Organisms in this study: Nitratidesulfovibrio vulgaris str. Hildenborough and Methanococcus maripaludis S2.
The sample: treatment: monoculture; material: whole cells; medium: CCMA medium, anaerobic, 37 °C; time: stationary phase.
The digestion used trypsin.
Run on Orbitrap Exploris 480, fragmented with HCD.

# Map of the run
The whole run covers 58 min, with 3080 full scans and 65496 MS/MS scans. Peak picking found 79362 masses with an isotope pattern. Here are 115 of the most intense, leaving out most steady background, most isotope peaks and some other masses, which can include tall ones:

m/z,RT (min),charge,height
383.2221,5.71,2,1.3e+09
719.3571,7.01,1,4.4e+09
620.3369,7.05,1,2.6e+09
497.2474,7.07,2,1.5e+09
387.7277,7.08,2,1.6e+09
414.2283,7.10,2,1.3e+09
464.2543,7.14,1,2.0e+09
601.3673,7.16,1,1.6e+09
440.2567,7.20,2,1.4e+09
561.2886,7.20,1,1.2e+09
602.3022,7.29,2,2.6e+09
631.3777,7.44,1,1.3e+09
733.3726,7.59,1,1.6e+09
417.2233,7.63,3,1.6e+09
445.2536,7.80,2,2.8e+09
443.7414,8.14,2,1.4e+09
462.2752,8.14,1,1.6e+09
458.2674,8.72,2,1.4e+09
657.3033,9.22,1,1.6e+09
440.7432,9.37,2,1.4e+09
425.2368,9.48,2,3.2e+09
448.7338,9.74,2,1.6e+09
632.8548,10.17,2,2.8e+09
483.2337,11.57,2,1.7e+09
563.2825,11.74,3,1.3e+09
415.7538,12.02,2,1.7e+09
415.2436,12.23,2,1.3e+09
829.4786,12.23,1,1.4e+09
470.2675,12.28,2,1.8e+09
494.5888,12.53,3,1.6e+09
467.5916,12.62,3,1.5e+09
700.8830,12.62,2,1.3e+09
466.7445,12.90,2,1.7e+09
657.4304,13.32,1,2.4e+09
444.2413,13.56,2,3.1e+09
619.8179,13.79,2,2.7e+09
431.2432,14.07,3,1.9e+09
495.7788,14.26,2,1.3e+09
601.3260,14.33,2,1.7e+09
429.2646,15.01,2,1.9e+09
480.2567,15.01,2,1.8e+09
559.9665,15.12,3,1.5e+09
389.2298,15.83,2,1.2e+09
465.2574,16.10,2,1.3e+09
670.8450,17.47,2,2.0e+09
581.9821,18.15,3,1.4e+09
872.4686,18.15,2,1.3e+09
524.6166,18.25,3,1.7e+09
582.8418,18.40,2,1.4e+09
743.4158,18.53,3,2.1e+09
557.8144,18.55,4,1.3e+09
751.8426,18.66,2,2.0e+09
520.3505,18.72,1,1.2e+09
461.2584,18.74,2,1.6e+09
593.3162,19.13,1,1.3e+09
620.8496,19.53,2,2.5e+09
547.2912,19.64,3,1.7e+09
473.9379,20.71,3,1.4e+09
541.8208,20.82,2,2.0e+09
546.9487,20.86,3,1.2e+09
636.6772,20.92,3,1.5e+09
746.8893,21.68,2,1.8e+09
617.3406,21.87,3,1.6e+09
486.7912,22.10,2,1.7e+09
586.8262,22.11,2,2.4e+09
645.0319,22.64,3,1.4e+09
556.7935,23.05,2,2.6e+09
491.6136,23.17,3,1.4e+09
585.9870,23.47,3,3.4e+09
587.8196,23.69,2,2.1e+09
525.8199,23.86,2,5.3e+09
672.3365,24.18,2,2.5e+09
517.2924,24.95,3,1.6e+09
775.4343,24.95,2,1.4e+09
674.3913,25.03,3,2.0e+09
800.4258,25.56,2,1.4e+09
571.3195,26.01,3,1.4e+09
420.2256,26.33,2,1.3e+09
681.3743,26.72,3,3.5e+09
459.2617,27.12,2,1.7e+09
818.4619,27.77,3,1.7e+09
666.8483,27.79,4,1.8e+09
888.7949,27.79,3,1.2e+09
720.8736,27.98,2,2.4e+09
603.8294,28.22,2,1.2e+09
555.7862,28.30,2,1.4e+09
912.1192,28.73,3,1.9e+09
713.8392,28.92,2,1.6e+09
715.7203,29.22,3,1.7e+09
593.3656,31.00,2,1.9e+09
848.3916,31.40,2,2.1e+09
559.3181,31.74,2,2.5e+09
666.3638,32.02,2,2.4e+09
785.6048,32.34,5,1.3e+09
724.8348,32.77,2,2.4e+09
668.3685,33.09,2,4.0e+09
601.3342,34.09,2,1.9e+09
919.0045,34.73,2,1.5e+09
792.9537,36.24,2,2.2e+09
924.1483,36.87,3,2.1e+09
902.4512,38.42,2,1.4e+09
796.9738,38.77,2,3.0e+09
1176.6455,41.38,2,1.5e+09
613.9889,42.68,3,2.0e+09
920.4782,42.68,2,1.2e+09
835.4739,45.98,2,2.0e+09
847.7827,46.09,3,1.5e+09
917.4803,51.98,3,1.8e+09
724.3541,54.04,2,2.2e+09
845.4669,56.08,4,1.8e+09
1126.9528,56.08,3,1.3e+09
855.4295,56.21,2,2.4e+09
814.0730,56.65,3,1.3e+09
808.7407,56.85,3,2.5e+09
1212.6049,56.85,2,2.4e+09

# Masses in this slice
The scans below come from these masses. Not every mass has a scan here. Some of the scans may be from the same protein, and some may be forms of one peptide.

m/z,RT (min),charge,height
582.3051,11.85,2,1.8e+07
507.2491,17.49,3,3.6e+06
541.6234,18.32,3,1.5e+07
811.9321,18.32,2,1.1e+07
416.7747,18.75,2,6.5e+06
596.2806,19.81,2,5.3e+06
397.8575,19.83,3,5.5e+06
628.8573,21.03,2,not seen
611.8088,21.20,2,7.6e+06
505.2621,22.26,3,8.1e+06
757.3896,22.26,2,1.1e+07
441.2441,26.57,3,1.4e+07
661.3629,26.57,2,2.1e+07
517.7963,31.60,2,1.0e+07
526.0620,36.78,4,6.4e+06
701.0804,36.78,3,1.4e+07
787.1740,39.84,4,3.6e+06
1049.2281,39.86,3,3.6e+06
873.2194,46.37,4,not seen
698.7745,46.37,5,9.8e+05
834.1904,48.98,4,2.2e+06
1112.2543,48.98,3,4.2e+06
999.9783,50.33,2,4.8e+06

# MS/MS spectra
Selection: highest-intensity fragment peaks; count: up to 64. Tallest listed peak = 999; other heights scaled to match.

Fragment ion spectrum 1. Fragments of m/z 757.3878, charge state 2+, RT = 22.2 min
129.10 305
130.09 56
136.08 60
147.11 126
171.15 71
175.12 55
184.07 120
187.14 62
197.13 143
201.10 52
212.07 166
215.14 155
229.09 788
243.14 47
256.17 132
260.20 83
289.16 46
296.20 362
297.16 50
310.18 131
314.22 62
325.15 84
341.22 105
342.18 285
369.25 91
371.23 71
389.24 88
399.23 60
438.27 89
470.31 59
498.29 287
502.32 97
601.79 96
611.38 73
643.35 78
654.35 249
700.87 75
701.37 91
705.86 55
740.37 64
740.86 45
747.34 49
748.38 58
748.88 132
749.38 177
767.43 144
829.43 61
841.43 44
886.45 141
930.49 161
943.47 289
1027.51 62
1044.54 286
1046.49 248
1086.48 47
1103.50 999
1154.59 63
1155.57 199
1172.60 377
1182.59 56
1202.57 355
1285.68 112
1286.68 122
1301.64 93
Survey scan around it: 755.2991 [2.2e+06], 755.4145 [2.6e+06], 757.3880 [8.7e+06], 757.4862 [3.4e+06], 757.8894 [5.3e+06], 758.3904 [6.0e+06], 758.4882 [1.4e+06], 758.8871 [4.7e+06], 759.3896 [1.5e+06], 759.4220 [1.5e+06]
Labelled peaks:
147.11	y1
310.18	y2
438.27	y3
654.35	y5
767.43	y6
930.49	y7
1044.54	y8
1172.60	y9
1285.68	y10
643.35	y10++
229.09	b2
342.18	b3
747.34	b6
129.10	y1-H2O
130.09	y1-NH3
1027.51	y8-NH3
1154.59	y9-H2O
1155.57	y9-NH3
212.07	b2-NH3
325.15	b3-NH3
201.10	a2
748.38	p-H2O++
748.88	p-NH3++
136.08	imm(Y)
749.38	p-NH3++ isotope
1286.68	y10 isotope
Likeliest peptide: NNIQNYISEKYK (high)

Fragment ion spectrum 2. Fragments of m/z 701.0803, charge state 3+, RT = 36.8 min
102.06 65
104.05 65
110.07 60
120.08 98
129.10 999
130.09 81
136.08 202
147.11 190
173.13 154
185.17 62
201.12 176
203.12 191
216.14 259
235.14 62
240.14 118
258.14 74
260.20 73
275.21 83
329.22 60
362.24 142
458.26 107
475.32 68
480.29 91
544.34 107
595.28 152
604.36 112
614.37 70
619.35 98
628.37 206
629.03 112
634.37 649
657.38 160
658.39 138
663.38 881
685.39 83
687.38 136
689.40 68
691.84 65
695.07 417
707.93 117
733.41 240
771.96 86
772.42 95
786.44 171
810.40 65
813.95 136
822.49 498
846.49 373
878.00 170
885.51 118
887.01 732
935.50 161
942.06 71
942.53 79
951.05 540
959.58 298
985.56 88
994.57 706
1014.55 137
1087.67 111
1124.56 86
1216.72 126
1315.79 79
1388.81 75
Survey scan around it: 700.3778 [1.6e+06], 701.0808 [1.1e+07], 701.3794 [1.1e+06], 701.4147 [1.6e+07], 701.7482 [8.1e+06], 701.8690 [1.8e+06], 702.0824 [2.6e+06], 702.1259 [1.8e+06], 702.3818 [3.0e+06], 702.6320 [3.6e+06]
Labelled peaks:
147.11	y1
275.21	y2
362.24	y3
475.32	y4
604.36	y5
733.41	y6
846.49	y7
959.58	y8
480.29	y8++
1087.67	y9
544.34	y9++
1216.72	y10
1315.79	y11
658.39	y11++
707.93	y12++
771.96	y13++
822.49	y14++
887.01	y15++
951.05	y16++
634.37	y16+++
994.57	y17++
663.38	y17+++
201.12	b2
329.22	b3
458.26	b4
786.44	b7
885.51	b8
1014.55	b9
628.37	b11++
813.95	b14++
129.10	y1-H2O
130.09	y1-NH3
878.00	y15-H2O++
942.06	y16-H2O++
985.56	y17-H2O++
619.35	b11-H2O++
173.13	a2
695.07	p-H2O+++
216.14	int(SK)
240.14	int(KE-H2O)
258.14	int(KE)
102.06	imm(E)
Likeliest peptide: ISKETQVVEKLLEEISKK (high)

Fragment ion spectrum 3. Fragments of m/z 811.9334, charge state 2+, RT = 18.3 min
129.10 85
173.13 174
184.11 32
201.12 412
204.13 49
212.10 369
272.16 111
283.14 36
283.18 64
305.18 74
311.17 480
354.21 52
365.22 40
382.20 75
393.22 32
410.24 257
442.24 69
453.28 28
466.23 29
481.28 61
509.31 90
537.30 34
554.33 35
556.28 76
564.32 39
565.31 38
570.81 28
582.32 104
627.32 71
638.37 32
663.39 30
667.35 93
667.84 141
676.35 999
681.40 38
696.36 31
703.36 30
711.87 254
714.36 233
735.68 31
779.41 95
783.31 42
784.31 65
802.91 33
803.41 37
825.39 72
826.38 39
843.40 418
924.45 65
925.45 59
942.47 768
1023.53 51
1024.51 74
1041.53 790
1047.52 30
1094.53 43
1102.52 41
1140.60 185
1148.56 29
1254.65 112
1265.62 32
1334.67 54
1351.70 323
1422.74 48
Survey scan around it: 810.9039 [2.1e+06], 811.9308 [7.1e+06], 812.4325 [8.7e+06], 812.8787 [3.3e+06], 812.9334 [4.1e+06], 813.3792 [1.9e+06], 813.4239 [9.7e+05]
Labelled peaks:
204.13	y2
305.18	y3
442.24	y4
556.28	y5
627.32	y6
714.36	y7
843.40	y8
942.47	y9
1041.53	y10
1140.60	y11
570.81	y11++
1254.65	y12
1351.70	y13
676.35	y13++
1422.74	y14
711.87	y14++
201.12	b2
272.16	b3
582.32	b6
129.10	y1-H2O
825.39	y8-H2O
924.45	y9-H2O
925.45	y9-NH3
1023.53	y10-H2O
1024.51	y10-NH3
1334.67	y13-NH3
667.35	y13-H2O++
667.84	y13-NH3++
703.36	y14-NH3++
466.23	b5-NH3
564.32	b6-H2O
663.39	b7-H2O
173.13	a2
554.33	a6
803.41	p-NH3++
184.11	int(PN-CO)
212.10	int(PN)
283.14	int(APN)
311.17	int(PNV)
410.24	int(PNVV)
509.31	int(PNVVV)
Likeliest peptide: SLAPNVVVESANHTGK (high)

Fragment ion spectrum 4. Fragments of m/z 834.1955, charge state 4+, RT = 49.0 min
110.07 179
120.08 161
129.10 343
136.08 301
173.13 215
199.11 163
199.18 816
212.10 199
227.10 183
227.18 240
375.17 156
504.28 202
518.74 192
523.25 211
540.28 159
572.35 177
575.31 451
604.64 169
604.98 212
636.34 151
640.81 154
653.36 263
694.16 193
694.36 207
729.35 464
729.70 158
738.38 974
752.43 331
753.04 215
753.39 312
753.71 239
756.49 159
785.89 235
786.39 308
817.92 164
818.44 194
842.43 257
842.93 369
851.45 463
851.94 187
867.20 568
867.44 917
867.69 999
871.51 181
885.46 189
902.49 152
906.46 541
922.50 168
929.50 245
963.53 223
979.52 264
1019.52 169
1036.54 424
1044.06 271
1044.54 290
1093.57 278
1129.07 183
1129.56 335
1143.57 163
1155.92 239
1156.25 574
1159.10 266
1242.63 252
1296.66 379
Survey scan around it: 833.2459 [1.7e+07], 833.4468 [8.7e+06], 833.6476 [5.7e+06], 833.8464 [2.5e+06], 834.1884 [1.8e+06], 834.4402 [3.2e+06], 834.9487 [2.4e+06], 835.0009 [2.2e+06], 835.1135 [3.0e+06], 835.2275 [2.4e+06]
Labelled peaks:
504.28	y4
575.31	y5
738.38	y6
851.45	y7
922.50	y8
1036.54	y9
1296.66	y11
885.46	y22+++
227.18	b2
842.43	b14++
1019.52	b17++
929.50	y16-NH3++
199.18	a2
375.17	int(PYN)
110.07	imm(H)
136.08	imm(Y)
842.93	b14++ isotope
Likeliest peptide: LIPENLDDLWHLSHIIQPYNAIYAVTER (fairly high)

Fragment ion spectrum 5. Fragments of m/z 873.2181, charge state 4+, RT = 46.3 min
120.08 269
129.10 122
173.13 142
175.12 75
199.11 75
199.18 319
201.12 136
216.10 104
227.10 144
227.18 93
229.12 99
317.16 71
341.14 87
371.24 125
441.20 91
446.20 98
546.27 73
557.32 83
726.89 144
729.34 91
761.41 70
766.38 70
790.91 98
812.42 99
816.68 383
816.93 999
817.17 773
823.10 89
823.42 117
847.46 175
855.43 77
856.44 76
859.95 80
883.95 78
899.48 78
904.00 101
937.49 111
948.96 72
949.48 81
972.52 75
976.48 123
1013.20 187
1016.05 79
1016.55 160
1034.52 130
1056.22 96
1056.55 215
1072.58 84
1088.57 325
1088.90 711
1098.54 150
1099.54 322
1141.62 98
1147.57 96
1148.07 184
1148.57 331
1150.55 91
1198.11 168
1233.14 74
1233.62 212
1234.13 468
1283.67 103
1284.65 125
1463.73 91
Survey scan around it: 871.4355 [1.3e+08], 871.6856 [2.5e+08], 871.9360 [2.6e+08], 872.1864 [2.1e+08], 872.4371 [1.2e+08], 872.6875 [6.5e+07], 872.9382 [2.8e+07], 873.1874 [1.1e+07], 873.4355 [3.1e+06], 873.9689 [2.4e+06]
Labelled peaks:
175.12	y1
726.89	y12++
790.91	y13++
847.46	y14++
904.00	y15++
972.52	y16++
1016.05	y17++
1072.58	y18++
823.10	y20+++
937.49	y23+++
1013.20	y25+++
1056.22	y26+++
1088.57	y27+++
816.68	y27++++
227.18	b2
1198.11	b20-NH3++
1233.14	b21-H2O++
1233.62	b21-NH3++
199.18	a2
341.14	int(PEN)
446.20	int(PYNA)
816.93	y27++++ isotope
817.17	y27++++ 2nd isotope
1016.55	y17++ isotope
1056.55	y26+++ isotope
1088.90	y27+++ isotope
1234.13	b21-NH3++ isotope
Likeliest peptide: LIPENLDDLWHLSHIIQPYNAIYAVTERR (fairly high)

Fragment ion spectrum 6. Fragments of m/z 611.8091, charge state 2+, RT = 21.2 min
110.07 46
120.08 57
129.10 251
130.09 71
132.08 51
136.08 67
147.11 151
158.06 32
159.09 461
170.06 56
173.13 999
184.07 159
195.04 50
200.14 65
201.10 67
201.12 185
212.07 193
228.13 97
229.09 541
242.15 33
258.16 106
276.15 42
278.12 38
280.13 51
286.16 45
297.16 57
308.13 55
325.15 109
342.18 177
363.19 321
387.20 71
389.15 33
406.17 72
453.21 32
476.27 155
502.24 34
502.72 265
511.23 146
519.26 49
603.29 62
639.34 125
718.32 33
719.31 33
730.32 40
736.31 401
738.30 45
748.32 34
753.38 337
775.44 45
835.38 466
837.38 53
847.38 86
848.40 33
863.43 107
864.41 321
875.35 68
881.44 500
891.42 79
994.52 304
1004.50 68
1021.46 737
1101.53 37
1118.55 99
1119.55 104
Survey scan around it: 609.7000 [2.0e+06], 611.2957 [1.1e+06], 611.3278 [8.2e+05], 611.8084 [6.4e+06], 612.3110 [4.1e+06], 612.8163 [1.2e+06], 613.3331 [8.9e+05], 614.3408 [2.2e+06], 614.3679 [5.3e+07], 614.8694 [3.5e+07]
Relative to scan 1, this peptide measures about 291.16 Da lighter. Shared peaks include that scan's b2, b3 and y1. Shifted by that mass: that scan's y5 to 363.19 (y3 here), y6 to 476.27 (y4 here), y7 to 639.34 (y5 here), y8 to 753.38 (y6 here), y9 to 881.44 (y7 here).
Labelled peaks:
147.11	y1
276.15	y2
363.19	y3
476.27	y4
639.34	y5
753.38	y6
881.44	y7
994.52	y8
229.09	b2
342.18	b3
129.10	y1-H2O
130.09	y1-NH3
863.43	y7-H2O
864.41	y7-NH3
212.07	b2-NH3
325.15	b3-NH3
453.21	b4-NH3
730.32	b6-NH3
201.10	a2
406.17	int(QNY)
519.26	int(IQNY)
136.08	imm(Y)
Likeliest peptide: NNIQNYISEK (high)

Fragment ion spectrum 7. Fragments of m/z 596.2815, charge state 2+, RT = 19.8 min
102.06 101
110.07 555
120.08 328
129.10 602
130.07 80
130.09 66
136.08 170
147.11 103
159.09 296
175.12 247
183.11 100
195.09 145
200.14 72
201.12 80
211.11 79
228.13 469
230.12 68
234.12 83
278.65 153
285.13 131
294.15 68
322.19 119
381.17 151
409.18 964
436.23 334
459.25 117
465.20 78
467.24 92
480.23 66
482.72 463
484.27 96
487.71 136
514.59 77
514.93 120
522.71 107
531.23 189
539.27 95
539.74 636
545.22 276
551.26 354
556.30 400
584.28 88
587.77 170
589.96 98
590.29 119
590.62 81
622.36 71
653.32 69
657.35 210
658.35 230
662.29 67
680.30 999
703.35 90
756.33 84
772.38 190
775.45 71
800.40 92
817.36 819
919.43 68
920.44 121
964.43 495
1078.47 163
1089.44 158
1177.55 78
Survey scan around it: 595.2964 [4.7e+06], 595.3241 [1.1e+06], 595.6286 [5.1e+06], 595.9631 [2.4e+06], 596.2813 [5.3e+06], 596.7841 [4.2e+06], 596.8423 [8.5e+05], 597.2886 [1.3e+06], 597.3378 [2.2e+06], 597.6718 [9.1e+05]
Labelled peaks:
175.12	y1
436.23	y3
551.26	y4
680.30	y5
817.36	y6
409.18	y6++
964.43	y7
482.72	y7++
1078.47	y8
539.74	y8++
228.13	b2
756.33	b6
662.29	y5-H2O
531.23	y8-NH3++
211.11	b2-NH3
200.14	a2
587.77	p-NH3++
285.13	int(FH)
102.06	imm(E)
110.07	imm(H)
120.08	imm(F)
Likeliest peptide: INFHEDFNR (high)
Looks chimeric with: WGHVKEQFDTPHFR/3 at m/z 595.30, with y2 322.19, b3 381.17, y3 459.25, y4 556.30, y5 657.35, y6 772.38

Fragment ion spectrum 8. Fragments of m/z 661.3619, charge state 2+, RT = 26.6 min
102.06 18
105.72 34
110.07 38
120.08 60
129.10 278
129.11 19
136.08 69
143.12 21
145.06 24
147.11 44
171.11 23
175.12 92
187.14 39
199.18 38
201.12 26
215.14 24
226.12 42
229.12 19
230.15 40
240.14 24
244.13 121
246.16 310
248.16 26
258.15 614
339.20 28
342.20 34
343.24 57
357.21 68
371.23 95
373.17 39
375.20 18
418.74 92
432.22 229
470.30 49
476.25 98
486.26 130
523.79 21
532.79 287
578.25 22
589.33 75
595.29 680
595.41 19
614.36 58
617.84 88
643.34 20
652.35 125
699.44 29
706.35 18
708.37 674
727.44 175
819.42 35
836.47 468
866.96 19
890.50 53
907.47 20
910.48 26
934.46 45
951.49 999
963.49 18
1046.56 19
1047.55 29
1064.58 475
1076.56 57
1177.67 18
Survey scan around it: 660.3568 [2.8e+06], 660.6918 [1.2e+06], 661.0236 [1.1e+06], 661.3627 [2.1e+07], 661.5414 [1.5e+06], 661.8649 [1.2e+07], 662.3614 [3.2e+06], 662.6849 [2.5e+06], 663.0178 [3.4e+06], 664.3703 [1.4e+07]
Labelled peaks:
175.12	y1
246.16	y2
375.20	y3
432.22	y4
595.29	y5
708.37	y6
836.47	y7
418.74	y7++
951.49	y8
476.25	y8++
1064.58	y9
532.79	y9++
1177.67	y10
589.33	y10++
617.84	y11++
145.06	b2
258.15	b3
371.23	b4
486.26	b5
614.36	b6
727.44	b7
890.50	b8
1076.56	b10
578.25	y5-NH3
934.46	y8-NH3
1046.56	y9-H2O
1047.55	y9-NH3
523.79	y9-H2O++
240.14	b3-H2O
230.15	a3
699.44	a7
652.35	p-H2O++
143.12	int(GI-CO)
171.11	int(GI)
244.13	int(DK)
342.20	int(IID)
357.21	int(IDK)
470.30	int(IIDK)
102.06	imm(E)
129.11	imm(R)
136.08	imm(Y)
Likeliest peptide: SGIIDKIYGEAR (high)

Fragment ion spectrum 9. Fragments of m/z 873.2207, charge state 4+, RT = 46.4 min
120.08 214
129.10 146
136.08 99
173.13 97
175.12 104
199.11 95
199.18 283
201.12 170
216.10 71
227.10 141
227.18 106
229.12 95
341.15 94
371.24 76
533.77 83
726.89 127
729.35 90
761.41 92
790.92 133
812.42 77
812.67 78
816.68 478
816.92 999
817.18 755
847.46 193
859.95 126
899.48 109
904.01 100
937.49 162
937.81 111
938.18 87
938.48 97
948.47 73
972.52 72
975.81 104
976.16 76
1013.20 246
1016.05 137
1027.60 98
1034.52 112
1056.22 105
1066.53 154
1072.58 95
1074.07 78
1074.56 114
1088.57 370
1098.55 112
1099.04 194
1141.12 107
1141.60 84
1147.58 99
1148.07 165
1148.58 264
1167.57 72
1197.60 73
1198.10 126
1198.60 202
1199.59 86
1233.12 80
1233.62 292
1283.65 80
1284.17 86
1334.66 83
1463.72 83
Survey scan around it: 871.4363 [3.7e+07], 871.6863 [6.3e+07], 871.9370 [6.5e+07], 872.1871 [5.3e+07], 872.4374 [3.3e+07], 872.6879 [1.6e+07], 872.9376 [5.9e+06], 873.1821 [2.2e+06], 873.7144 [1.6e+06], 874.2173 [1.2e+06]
Same precursor as scan 5 and at about the same time. The peaks in common include scan 5's y16++, y17++, y18++, y23+++, y25+++, y26+++, y27+++ and y27++++.
Labelled peaks:
175.12	y1
726.89	y12++
790.92	y13++
847.46	y14++
904.01	y15++
972.52	y16++
1016.05	y17++
1072.58	y18++
1141.12	y19++
937.49	y23+++
1013.20	y25+++
1056.22	y26+++
1088.57	y27+++
816.68	y27++++
227.18	b2
1197.60	b20-H2O++
1198.10	b20-NH3++
1233.12	b21-H2O++
1233.62	b21-NH3++
199.18	a2
341.15	int(PEN)
136.08	imm(Y)
816.92	y27++++ isotope
817.18	y27++++ 2nd isotope
1198.60	b20-NH3++ isotope
Likeliest peptide: LIPENLDDLWHLSHIIQPYNAIYAVTERR (fairly high)

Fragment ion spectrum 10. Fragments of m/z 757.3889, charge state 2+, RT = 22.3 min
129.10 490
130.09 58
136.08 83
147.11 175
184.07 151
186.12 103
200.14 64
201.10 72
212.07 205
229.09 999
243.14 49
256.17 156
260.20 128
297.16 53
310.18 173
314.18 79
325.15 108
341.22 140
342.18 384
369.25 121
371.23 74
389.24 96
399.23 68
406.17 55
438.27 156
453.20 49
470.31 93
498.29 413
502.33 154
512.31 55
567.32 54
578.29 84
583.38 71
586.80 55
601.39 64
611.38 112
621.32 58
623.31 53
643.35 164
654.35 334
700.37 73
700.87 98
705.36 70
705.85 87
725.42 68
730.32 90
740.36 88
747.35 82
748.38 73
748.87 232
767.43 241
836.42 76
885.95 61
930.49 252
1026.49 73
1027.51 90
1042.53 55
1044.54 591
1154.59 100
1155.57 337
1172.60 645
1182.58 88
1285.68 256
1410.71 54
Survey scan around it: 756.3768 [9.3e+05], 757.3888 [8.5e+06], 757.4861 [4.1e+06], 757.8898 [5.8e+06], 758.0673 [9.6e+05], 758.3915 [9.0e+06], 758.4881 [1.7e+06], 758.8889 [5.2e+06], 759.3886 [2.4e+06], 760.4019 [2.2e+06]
The same precursor as scan 1 and at about the same time. Shared peaks include scan 1's y3, y5, y6, y7, y8, y9, y10 and y10++.
Labelled peaks:
147.11	y1
310.18	y2
438.27	y3
567.32	y4
654.35	y5
767.43	y6
930.49	y7
1044.54	y8
1172.60	y9
586.80	y9++
1285.68	y10
643.35	y10++
700.37	y11++
229.09	b2
342.18	b3
747.35	b6
129.10	y1-H2O
130.09	y1-NH3
1027.51	y8-NH3
1154.59	y9-H2O
1155.57	y9-NH3
578.29	y9-NH3++
212.07	b2-NH3
325.15	b3-NH3
730.32	b6-NH3
201.10	a2
314.18	a3
748.38	p-H2O++
748.87	p-NH3++
406.17	int(QNY)
136.08	imm(Y)
700.87	y11++ isotope
Likeliest peptide: NNIQNYISEKYK (high)

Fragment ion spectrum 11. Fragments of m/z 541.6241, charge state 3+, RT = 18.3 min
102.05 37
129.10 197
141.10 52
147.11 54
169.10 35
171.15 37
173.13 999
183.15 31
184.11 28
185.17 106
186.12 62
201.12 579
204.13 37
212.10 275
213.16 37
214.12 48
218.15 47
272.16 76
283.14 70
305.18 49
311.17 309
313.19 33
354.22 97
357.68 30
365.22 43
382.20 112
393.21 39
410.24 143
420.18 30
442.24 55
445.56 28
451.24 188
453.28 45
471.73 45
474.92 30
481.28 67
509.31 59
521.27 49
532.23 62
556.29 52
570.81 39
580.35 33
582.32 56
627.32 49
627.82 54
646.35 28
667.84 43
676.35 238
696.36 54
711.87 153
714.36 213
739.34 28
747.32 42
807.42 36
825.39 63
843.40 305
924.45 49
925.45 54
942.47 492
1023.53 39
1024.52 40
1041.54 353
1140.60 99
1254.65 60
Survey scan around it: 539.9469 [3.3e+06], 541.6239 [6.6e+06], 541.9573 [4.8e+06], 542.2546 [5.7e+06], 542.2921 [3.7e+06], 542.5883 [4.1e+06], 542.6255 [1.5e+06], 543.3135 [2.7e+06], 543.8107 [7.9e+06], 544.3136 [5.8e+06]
Same neutral mass as scan 3, at another charge and at about the same time. The peaks in common include scan 3's y8, y9, y10, y11, y11++, y12, y13++ and y14++.
Labelled peaks:
147.11	y1
204.13	y2
305.18	y3
442.24	y4
556.29	y5
627.32	y6
714.36	y7
357.68	y7++
843.40	y8
942.47	y9
471.73	y9++
1041.54	y10
521.27	y10++
1140.60	y11
570.81	y11++
1254.65	y12
627.82	y12++
676.35	y13++
451.24	y13+++
711.87	y14++
474.92	y14+++
201.12	b2
272.16	b3
582.32	b6
129.10	y1-H2O
186.12	y2-H2O
825.39	y8-H2O
924.45	y9-H2O
925.45	y9-NH3
1023.53	y10-H2O
667.84	y13-NH3++
173.13	a2
141.10	int(AP-CO)
169.10	int(AP)
184.11	int(PN-CO)
212.10	int(PN)
214.12	int(NV)
283.14	int(APN)
311.17	int(PNV)
313.19	int(NVV)
410.24	int(PNVV)
509.31	int(PNVVV)
102.05	imm(E)
Likeliest peptide: SLAPNVVVESANHTGK (high)

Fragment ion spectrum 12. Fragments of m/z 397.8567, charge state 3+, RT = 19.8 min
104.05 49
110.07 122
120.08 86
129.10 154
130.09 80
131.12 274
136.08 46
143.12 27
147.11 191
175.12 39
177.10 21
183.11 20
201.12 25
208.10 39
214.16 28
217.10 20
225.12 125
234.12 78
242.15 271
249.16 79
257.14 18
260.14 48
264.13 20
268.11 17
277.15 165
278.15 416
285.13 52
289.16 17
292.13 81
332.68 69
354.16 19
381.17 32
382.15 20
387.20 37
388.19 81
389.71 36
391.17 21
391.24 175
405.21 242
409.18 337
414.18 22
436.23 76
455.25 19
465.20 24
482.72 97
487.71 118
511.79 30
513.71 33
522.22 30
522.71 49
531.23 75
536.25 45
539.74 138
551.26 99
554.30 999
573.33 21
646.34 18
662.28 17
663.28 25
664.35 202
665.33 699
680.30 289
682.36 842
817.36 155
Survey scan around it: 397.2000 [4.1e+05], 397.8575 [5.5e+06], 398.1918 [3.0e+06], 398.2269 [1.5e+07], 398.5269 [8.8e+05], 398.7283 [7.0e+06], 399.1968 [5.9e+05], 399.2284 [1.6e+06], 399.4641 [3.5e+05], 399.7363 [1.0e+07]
The same neutral mass as scan 7, in a different charge state and at about the same time. Shared peaks include scan 7's y1, y3, y4, y5, y6, y6++, y7++ and y8++.
Labelled peaks:
175.12	y1
289.16	y2
436.23	y3
551.26	y4
680.30	y5
817.36	y6
409.18	y6++
482.72	y7++
539.74	y8++
663.28	y5-NH3
531.23	y8-NH3++
414.18	int(FHE)
110.07	imm(H)
120.08	imm(F)
Likeliest peptide: INFHEDFNR (high)

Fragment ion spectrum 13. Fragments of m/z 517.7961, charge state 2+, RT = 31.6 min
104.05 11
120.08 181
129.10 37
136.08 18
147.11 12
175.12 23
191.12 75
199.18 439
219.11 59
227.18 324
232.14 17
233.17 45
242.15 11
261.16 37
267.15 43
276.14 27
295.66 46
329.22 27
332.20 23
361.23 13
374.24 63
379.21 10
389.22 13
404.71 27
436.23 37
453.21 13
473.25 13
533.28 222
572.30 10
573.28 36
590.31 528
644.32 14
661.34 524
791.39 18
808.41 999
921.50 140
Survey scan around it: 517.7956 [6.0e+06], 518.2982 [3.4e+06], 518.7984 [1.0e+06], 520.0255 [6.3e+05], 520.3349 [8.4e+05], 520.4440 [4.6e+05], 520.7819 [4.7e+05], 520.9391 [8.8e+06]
Labelled peaks:
175.12	y1
232.14	y2
379.21	y3
436.23	y4
533.28	y5
267.15	y5++
590.31	y6
295.66	y6++
661.34	y7
808.41	y8
404.71	y8++
921.50	y9
227.18	b2
374.24	b3
573.28	y6-NH3
644.32	y7-NH3
791.39	y8-NH3
199.18	a2
191.12	int(FA-CO)
219.11	int(FA)
233.17	int(LF-CO)
261.16	int(LF)
276.14	int(FAG)
332.20	int(LFA)
389.22	int(LFAG)
120.08	imm(F)
Likeliest peptide: ILFAGPGFGR (high)

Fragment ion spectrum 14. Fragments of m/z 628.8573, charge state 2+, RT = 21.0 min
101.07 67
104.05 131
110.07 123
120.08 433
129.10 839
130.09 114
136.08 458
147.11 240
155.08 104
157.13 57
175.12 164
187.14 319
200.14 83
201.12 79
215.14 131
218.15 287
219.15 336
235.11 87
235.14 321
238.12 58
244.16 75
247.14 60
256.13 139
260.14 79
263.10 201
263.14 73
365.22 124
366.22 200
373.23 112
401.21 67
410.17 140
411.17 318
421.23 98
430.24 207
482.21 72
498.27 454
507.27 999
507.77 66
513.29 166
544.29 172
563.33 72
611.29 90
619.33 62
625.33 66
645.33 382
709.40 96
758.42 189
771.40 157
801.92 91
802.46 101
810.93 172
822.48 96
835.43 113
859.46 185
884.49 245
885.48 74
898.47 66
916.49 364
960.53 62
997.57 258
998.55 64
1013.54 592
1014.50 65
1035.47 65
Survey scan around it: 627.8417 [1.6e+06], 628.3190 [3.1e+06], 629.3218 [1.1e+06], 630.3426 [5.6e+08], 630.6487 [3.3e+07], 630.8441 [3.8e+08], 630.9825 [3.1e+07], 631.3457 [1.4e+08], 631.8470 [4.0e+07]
Labelled peaks:
175.12	y1
401.21	y3
771.40	y6
884.49	y7
997.57	y8
563.33	y9++
260.14	b2
373.23	b3
625.33	y5-H2O
101.07	imm(Q)
104.05	imm(M)
Likeliest peptide: MKIIQEIPER (fairly high)

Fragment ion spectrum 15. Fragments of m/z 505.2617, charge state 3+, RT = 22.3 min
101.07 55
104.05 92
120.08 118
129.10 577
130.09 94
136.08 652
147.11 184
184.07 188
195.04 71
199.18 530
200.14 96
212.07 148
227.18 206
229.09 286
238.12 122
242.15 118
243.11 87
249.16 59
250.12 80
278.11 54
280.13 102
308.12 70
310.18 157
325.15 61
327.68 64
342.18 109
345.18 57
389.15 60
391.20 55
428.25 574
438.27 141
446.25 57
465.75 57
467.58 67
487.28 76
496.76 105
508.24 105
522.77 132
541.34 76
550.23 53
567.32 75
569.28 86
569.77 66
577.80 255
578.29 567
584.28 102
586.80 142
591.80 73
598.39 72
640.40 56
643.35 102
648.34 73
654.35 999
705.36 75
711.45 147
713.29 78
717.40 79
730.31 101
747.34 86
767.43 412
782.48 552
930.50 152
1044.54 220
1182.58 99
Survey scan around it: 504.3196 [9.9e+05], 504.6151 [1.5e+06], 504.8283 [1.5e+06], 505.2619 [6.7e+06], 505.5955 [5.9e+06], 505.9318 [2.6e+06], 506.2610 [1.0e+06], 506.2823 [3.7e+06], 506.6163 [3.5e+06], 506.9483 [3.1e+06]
The same neutral mass as scan 10, at another charge and at about the same time. Shared peaks include that scan's y3, y4, y5, y6, y7, y8, y9++ and y10++.
Labelled peaks:
147.11	y1
310.18	y2
438.27	y3
567.32	y4
654.35	y5
327.68	y5++
767.43	y6
930.50	y7
465.75	y7++
1044.54	y8
522.77	y8++
586.80	y9++
643.35	y10++
229.09	b2
342.18	b3
584.28	b5
747.34	b6
129.10	y1-H2O
130.09	y1-NH3
577.80	y9-H2O++
578.29	y9-NH3++
212.07	b2-NH3
325.15	b3-NH3
730.31	b6-NH3
242.15	int(IQ)
243.11	int(QN)
250.12	int(NY-CO)
278.11	int(NY)
345.18	int(SEK)
391.20	int(NYI)
508.24	int(SEKY)
101.07	imm(Q)
136.08	imm(Y)
Likeliest peptide: NNIQNYISEKYK (high)
Looks chimeric with: IIAAVIPPSK/2 at m/z 504.83, with b2 227.18, y4 428.25, y5 541.34, y6 640.40, y8 782.48

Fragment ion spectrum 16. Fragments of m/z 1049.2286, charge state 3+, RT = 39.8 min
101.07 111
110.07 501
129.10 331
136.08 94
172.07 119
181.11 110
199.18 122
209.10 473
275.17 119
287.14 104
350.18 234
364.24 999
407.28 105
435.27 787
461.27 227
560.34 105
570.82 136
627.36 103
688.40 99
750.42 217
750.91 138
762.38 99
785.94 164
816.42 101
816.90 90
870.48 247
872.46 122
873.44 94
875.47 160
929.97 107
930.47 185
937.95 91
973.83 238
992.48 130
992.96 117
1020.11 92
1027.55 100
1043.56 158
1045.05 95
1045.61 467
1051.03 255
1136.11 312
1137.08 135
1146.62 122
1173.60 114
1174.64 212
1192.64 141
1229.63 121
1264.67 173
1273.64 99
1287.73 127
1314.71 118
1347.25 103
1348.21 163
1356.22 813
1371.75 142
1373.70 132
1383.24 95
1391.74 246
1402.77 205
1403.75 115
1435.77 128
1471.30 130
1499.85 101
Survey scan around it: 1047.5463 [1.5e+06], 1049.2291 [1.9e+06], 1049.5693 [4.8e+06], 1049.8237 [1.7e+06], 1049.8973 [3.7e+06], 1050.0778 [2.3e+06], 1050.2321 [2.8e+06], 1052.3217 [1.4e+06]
Labelled peaks:
275.17	y2
461.27	y4
560.34	y5
688.40	y6
1045.61	y9
1174.64	y10
1287.73	y11
1402.77	y12
1136.11	y20++
1192.64	y21++
1356.22	y24++
1391.74	y25++
973.83	y26+++
364.24	b3
435.27	b4
762.38	b7
875.47	b8
872.46	b16++
929.97	b17++
1051.03	b19++
129.10	y1-H2O
199.18	a2
407.28	a4
1043.56	p-NH3+++
181.11	int(HA-CO)
209.10	int(HA)
101.07	imm(Q)
110.07	imm(H)
136.08	imm(Y)
930.47	b17++ isotope
Likeliest peptide: IIHAPDDIPIGSYHTIDIEPFLQVSVQK (fairly high)

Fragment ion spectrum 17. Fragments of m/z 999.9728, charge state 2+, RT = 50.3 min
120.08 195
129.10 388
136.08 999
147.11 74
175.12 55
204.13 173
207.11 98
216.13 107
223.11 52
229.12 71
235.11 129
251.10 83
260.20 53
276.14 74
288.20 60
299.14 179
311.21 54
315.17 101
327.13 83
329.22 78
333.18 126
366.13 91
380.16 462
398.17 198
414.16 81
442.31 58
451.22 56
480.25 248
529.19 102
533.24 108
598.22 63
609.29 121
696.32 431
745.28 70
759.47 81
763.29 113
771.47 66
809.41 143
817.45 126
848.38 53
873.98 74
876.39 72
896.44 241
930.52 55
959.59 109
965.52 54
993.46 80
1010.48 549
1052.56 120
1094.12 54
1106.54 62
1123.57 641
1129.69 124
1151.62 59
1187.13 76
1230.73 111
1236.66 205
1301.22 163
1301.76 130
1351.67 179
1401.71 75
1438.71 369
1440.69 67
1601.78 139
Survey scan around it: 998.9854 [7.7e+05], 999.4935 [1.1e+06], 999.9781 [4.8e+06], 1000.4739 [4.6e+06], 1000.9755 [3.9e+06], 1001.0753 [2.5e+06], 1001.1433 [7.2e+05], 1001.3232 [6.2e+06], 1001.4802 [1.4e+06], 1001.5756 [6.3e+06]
Labelled peaks:
147.11	y1
204.13	y2
333.18	y3
480.25	y4
609.29	y5
696.32	y6
809.41	y7
896.44	y8
1010.48	y9
1123.57	y10
1236.66	y11
1351.67	y12
1438.71	y13
1601.78	y14
235.11	b2
398.17	b3
763.29	b6
876.39	b7
129.10	y1-H2O
315.17	y3-H2O
993.46	y9-NH3
1106.54	y10-NH3
380.16	b3-H2O
745.28	b6-H2O
207.11	a2
848.38	a7
223.11	int(SY-CO)
229.12	int(DI)
251.10	int(SY)
299.14	int(YY-CO)
327.13	int(YY)
366.13	int(YSD)
414.16	int(SYY)
529.19	int(YYSD)
120.08	imm(F)
136.08	imm(Y)
Likeliest peptide: FSYYSDIINSISEFEGK (high)

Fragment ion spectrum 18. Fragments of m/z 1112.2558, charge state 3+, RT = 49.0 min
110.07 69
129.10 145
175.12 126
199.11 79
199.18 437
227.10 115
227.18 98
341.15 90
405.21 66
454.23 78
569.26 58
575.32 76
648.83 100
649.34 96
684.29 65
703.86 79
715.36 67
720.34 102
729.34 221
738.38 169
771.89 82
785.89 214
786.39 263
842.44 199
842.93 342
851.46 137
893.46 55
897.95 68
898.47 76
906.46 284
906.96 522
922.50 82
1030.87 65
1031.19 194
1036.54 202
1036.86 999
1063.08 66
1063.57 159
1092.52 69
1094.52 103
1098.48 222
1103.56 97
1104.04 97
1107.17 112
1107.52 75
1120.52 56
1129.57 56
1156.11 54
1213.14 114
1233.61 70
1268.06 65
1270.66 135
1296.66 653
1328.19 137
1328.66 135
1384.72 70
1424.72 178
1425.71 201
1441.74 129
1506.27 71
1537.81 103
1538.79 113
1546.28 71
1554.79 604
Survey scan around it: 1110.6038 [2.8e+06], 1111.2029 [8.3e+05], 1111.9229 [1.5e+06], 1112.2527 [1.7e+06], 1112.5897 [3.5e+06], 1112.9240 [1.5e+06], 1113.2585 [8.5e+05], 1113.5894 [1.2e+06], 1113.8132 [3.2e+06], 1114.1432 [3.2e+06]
Compared with scan 4, this peptide measures about 0.99 Da heavier. The peaks in common include scan 4's b2, b14++, y5, y6, y7, y8, y9 and y11.
Labelled peaks:
175.12	y1
405.21	y3
575.32	y5
738.38	y6
851.46	y7
922.50	y8
1036.54	y9
1296.66	y11
648.83	y11++
1425.71	y12
1538.79	y13
1063.57	y18++
1213.14	y20++
1270.66	y21++
1328.19	y22++
1384.72	y23++
1441.74	y24++
1506.27	y25++
1554.79	y26++
227.18	b2
842.44	b14++
1546.28	y26-NH3++
1328.66	b11-H2O
1233.61	b21-H2O++
199.18	a2
199.11	int(PE-CO)
227.10	int(PE)
341.15	int(PEN)
454.23	int(IPEN)
569.26	int(PENLD)
684.29	int(PENLDD)
110.07	imm(H)
842.93	b14++ isotope
Likeliest peptide: LIPENLDDLWHLSHIIQ(deam)PYNAIYAVTER (fairly high)

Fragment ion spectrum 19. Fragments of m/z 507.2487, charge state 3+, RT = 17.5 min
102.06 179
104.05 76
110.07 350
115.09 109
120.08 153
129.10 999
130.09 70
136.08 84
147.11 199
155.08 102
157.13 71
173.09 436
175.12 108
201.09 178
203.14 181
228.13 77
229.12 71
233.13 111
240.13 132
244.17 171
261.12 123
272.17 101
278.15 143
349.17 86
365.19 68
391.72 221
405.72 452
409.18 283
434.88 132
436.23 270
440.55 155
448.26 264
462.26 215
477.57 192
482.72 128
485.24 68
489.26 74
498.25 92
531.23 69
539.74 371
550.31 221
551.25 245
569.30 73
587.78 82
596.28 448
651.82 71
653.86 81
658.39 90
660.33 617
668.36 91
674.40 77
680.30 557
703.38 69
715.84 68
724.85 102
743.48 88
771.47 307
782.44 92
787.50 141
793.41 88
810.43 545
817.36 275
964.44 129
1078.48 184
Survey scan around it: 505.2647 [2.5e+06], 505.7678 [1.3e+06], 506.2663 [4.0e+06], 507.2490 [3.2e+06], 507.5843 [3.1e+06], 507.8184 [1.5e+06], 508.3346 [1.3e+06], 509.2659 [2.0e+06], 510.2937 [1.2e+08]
Compared with scan 7, the neutral mass is about 328.18 Da heavier. Recurring here: that scan's y1, y3, y5, y6, y6++, y7++, y8 and y8++.
Labelled peaks:
175.12	y1
436.23	y3
680.30	y5
817.36	y6
409.18	y6++
482.72	y7++
1078.48	y8
539.74	y8++
596.28	y9++
660.33	y10++
440.55	y10+++
724.85	y11++
201.09	b2
703.38	b6
485.24	b8++
531.23	y8-NH3++
651.82	y10-NH3++
715.84	y11-H2O++
173.09	a2
228.13	int(IN)
102.06	imm(E)
110.07	imm(H)
120.08	imm(F)
Likeliest peptide: AEKINFHEDFNR (high)

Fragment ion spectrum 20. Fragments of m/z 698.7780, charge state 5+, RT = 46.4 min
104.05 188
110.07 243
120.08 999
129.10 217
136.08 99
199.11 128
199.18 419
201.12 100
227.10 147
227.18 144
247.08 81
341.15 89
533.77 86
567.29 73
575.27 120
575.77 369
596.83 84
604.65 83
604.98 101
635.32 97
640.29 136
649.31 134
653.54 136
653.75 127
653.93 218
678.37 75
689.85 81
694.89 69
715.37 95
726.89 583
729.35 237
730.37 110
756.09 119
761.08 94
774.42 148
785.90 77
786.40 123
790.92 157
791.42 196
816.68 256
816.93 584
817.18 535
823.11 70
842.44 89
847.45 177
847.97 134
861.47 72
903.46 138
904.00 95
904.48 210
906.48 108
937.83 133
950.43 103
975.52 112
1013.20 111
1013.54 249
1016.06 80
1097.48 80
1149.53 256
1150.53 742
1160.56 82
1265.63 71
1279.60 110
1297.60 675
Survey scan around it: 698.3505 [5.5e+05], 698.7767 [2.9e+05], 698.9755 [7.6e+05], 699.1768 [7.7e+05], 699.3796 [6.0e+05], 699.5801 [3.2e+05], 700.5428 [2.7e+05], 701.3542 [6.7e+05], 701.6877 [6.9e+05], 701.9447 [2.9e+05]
Same neutral mass as scan 9, in a different charge state and at about the same time. The peaks in common include that scan's b2, y12++, y13++, y14++, y15++, y17++ and y25+++.
Labelled peaks:
596.83	y10++
678.37	y11++
726.89	y12++
790.92	y13++
847.45	y14++
904.00	y15++
1016.06	y17++
761.08	y19+++
823.11	y20+++
1013.20	y25+++
653.54	y27^5
227.18	b2
842.44	b14++
199.18	a2
341.15	int(PEN)
110.07	imm(H)
136.08	imm(Y)
791.42	y13++ isotope
1013.54	y25+++ isotope
Likeliest peptide: LIPENLDDLWHLSHIIQPYNAIYAVTERR (fairly high)

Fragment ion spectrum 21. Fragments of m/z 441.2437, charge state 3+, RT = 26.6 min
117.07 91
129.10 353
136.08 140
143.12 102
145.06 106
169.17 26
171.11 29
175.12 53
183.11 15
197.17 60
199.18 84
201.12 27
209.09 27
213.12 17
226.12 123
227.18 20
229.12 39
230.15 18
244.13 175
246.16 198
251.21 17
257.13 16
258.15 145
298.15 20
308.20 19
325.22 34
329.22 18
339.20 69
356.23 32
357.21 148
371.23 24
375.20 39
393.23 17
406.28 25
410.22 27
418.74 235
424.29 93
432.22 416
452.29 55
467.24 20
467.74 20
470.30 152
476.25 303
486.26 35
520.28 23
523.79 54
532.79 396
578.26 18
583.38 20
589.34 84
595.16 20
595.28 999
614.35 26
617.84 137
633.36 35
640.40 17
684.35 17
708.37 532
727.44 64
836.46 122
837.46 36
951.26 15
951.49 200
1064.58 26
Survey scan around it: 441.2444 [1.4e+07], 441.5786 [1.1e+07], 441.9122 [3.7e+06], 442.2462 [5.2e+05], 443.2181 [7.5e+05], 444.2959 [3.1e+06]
Same neutral mass as scan 8, at another charge and at about the same time. Recurring here: that scan's y7, y7++, y8, y8++, y9, y9++, y10++ and y11++.
Labelled peaks:
175.12	y1
246.16	y2
375.20	y3
432.22	y4
595.28	y5
298.15	y5++
708.37	y6
836.46	y7
418.74	y7++
951.49	y8
476.25	y8++
1064.58	y9
532.79	y9++
589.34	y10++
393.23	y10+++
617.84	y11++
145.06	b2
258.15	b3
371.23	b4
486.26	b5
614.35	b6
727.44	b7
578.26	y5-NH3
410.22	y7-NH3++
467.24	y8-H2O++
523.79	y9-H2O++
117.07	a2
230.15	a3
143.12	int(GI-CO)
171.11	int(GI)
199.18	int(II-CO)
201.12	int(ID-CO)
227.18	int(II)
229.12	int(ID)
244.13	int(DK)
357.21	int(IDK)
470.30	int(IIDK)
520.28	int(DKIY)
136.08	imm(Y)
467.74	y8-H2O++ isotope
Likeliest peptide: SGIIDKIYGEAR (high)

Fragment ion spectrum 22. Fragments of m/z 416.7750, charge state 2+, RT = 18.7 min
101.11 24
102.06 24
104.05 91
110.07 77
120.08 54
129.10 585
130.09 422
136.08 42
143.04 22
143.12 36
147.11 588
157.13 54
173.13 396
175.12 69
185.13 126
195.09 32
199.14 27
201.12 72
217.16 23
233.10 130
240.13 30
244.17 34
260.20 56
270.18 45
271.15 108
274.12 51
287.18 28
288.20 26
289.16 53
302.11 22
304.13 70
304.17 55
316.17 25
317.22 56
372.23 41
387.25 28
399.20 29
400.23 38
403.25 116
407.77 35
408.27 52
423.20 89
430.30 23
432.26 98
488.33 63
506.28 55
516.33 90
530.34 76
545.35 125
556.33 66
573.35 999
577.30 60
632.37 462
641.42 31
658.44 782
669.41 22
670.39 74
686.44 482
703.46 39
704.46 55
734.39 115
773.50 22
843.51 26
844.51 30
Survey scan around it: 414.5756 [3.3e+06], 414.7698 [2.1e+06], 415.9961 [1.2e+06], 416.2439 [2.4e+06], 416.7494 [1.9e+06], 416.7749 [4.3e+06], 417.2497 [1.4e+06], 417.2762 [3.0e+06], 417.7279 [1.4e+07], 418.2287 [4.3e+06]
Labelled peaks:
147.11	y1
260.20	y2
317.22	y3
430.30	y4
403.25	b3
516.33	b4
573.35	b5
287.18	b5++
686.44	b6
129.10	y1-H2O
130.09	y1-NH3
556.33	b5-NH3
669.41	b6-NH3
488.33	a4
658.44	a6
407.77	p-H2O++
101.11	imm(K)
120.08	imm(F)
Likeliest peptide: RVFLGIK (fairly high)

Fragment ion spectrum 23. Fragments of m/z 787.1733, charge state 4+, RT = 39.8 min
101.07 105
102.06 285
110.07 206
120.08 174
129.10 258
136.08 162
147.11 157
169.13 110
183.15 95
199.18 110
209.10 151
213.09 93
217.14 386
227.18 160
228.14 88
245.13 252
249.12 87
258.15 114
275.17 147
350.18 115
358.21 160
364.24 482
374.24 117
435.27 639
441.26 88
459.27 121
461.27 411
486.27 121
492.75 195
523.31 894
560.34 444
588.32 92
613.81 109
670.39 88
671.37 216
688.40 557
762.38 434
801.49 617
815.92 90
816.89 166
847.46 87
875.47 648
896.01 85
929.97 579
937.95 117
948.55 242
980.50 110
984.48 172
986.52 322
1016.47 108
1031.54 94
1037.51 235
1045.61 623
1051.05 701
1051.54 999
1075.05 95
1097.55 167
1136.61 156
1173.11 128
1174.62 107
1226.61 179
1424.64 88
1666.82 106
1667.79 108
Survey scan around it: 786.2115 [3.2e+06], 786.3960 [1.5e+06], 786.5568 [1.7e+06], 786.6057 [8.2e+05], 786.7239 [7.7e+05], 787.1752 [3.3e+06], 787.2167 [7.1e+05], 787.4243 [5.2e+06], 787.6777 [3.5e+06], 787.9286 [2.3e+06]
The same neutral mass as scan 16, at another charge and at about the same time. The peaks in common include that scan's b8, b17++, b19++, y2, y4, y5, y6 and y9.
Labelled peaks:
147.11	y1
275.17	y2
374.24	y3
461.27	y4
560.34	y5
688.40	y6
801.49	y7
948.55	y8
1045.61	y9
523.31	y9++
227.18	b2
364.24	b3
435.27	b4
762.38	b7
875.47	b8
815.92	b15++
929.97	b17++
986.52	b18++
1051.05	b19++
1173.11	b21++
129.10	y1-H2O
258.15	y2-NH3
670.39	y6-H2O
671.37	y6-NH3
199.18	a2
847.46	a8
209.10	int(HA)
213.09	int(PD)
217.14	int(PF-CO)
228.14	int(QV)
245.13	int(PF)
358.21	int(PFL)
486.27	int(PFLQ)
101.07	imm(Q)
102.06	imm(E)
110.07	imm(H)
120.08	imm(F)
136.08	imm(Y)
Likeliest peptide: IIHAPDDIPIGSYHTIDIEPFLQVSVQK (high)

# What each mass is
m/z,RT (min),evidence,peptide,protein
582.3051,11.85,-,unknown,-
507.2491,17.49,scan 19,AEKINFHEDFNR,pelA
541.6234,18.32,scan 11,SLAPNVVVESANHTGK,pelA
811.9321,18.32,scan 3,SLAPNVVVESANHTGK,pelA
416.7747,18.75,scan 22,RVFLGIK,pelA
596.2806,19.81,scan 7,INFHEDFNR,pelA
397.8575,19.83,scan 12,INFHEDFNR,pelA
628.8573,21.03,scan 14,MKIIQEIPER,pelA
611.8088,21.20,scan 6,NNIQNYISEK,pelA
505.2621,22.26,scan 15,NNIQNYISEKYK,pelA
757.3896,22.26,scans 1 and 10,NNIQNYISEKYK,pelA
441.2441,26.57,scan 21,SGIIDKIYGEAR,pelA
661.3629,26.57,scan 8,SGIIDKIYGEAR,pelA
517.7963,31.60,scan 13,ILFAGPGFGR,pelA
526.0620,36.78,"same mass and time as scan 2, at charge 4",ISKETQVVEKLLEEISKK,pelA
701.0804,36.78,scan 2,ISKETQVVEKLLEEISKK,pelA
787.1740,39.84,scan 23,IIHAPDDIPIGSYHTIDIEPFLQVSVQK,pelA
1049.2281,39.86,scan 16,IIHAPDDIPIGSYHTIDIEPFLQVSVQK,pelA
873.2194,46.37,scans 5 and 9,LIPENLDDLWHLSHIIQPYNAIYAVTERR,pelA
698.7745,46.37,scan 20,LIPENLDDLWHLSHIIQPYNAIYAVTERR,pelA
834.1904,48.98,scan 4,LIPENLDDLWHLSHIIQPYNAIYAVTER,pelA
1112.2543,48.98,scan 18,LIPENLDDLWHLSHIIQ(deam)PYNAIYAVTER,pelA
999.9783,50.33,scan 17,FSYYSDIINSISEFEGK,pelA

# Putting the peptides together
- Scans 1, 2, 3, 4, 5, 6, 7, 8, 9, 10, 11, 12, 13, 14, 15, 16, 17, 18, 19, 20, 21, 22 and 23: 14 peptides of Protein pelota homolog (pelA, Q6M133). These scans cover residues 1-10, 15-43, 60-78, 85-112, 178-232 and 241-270 of its 348 residues.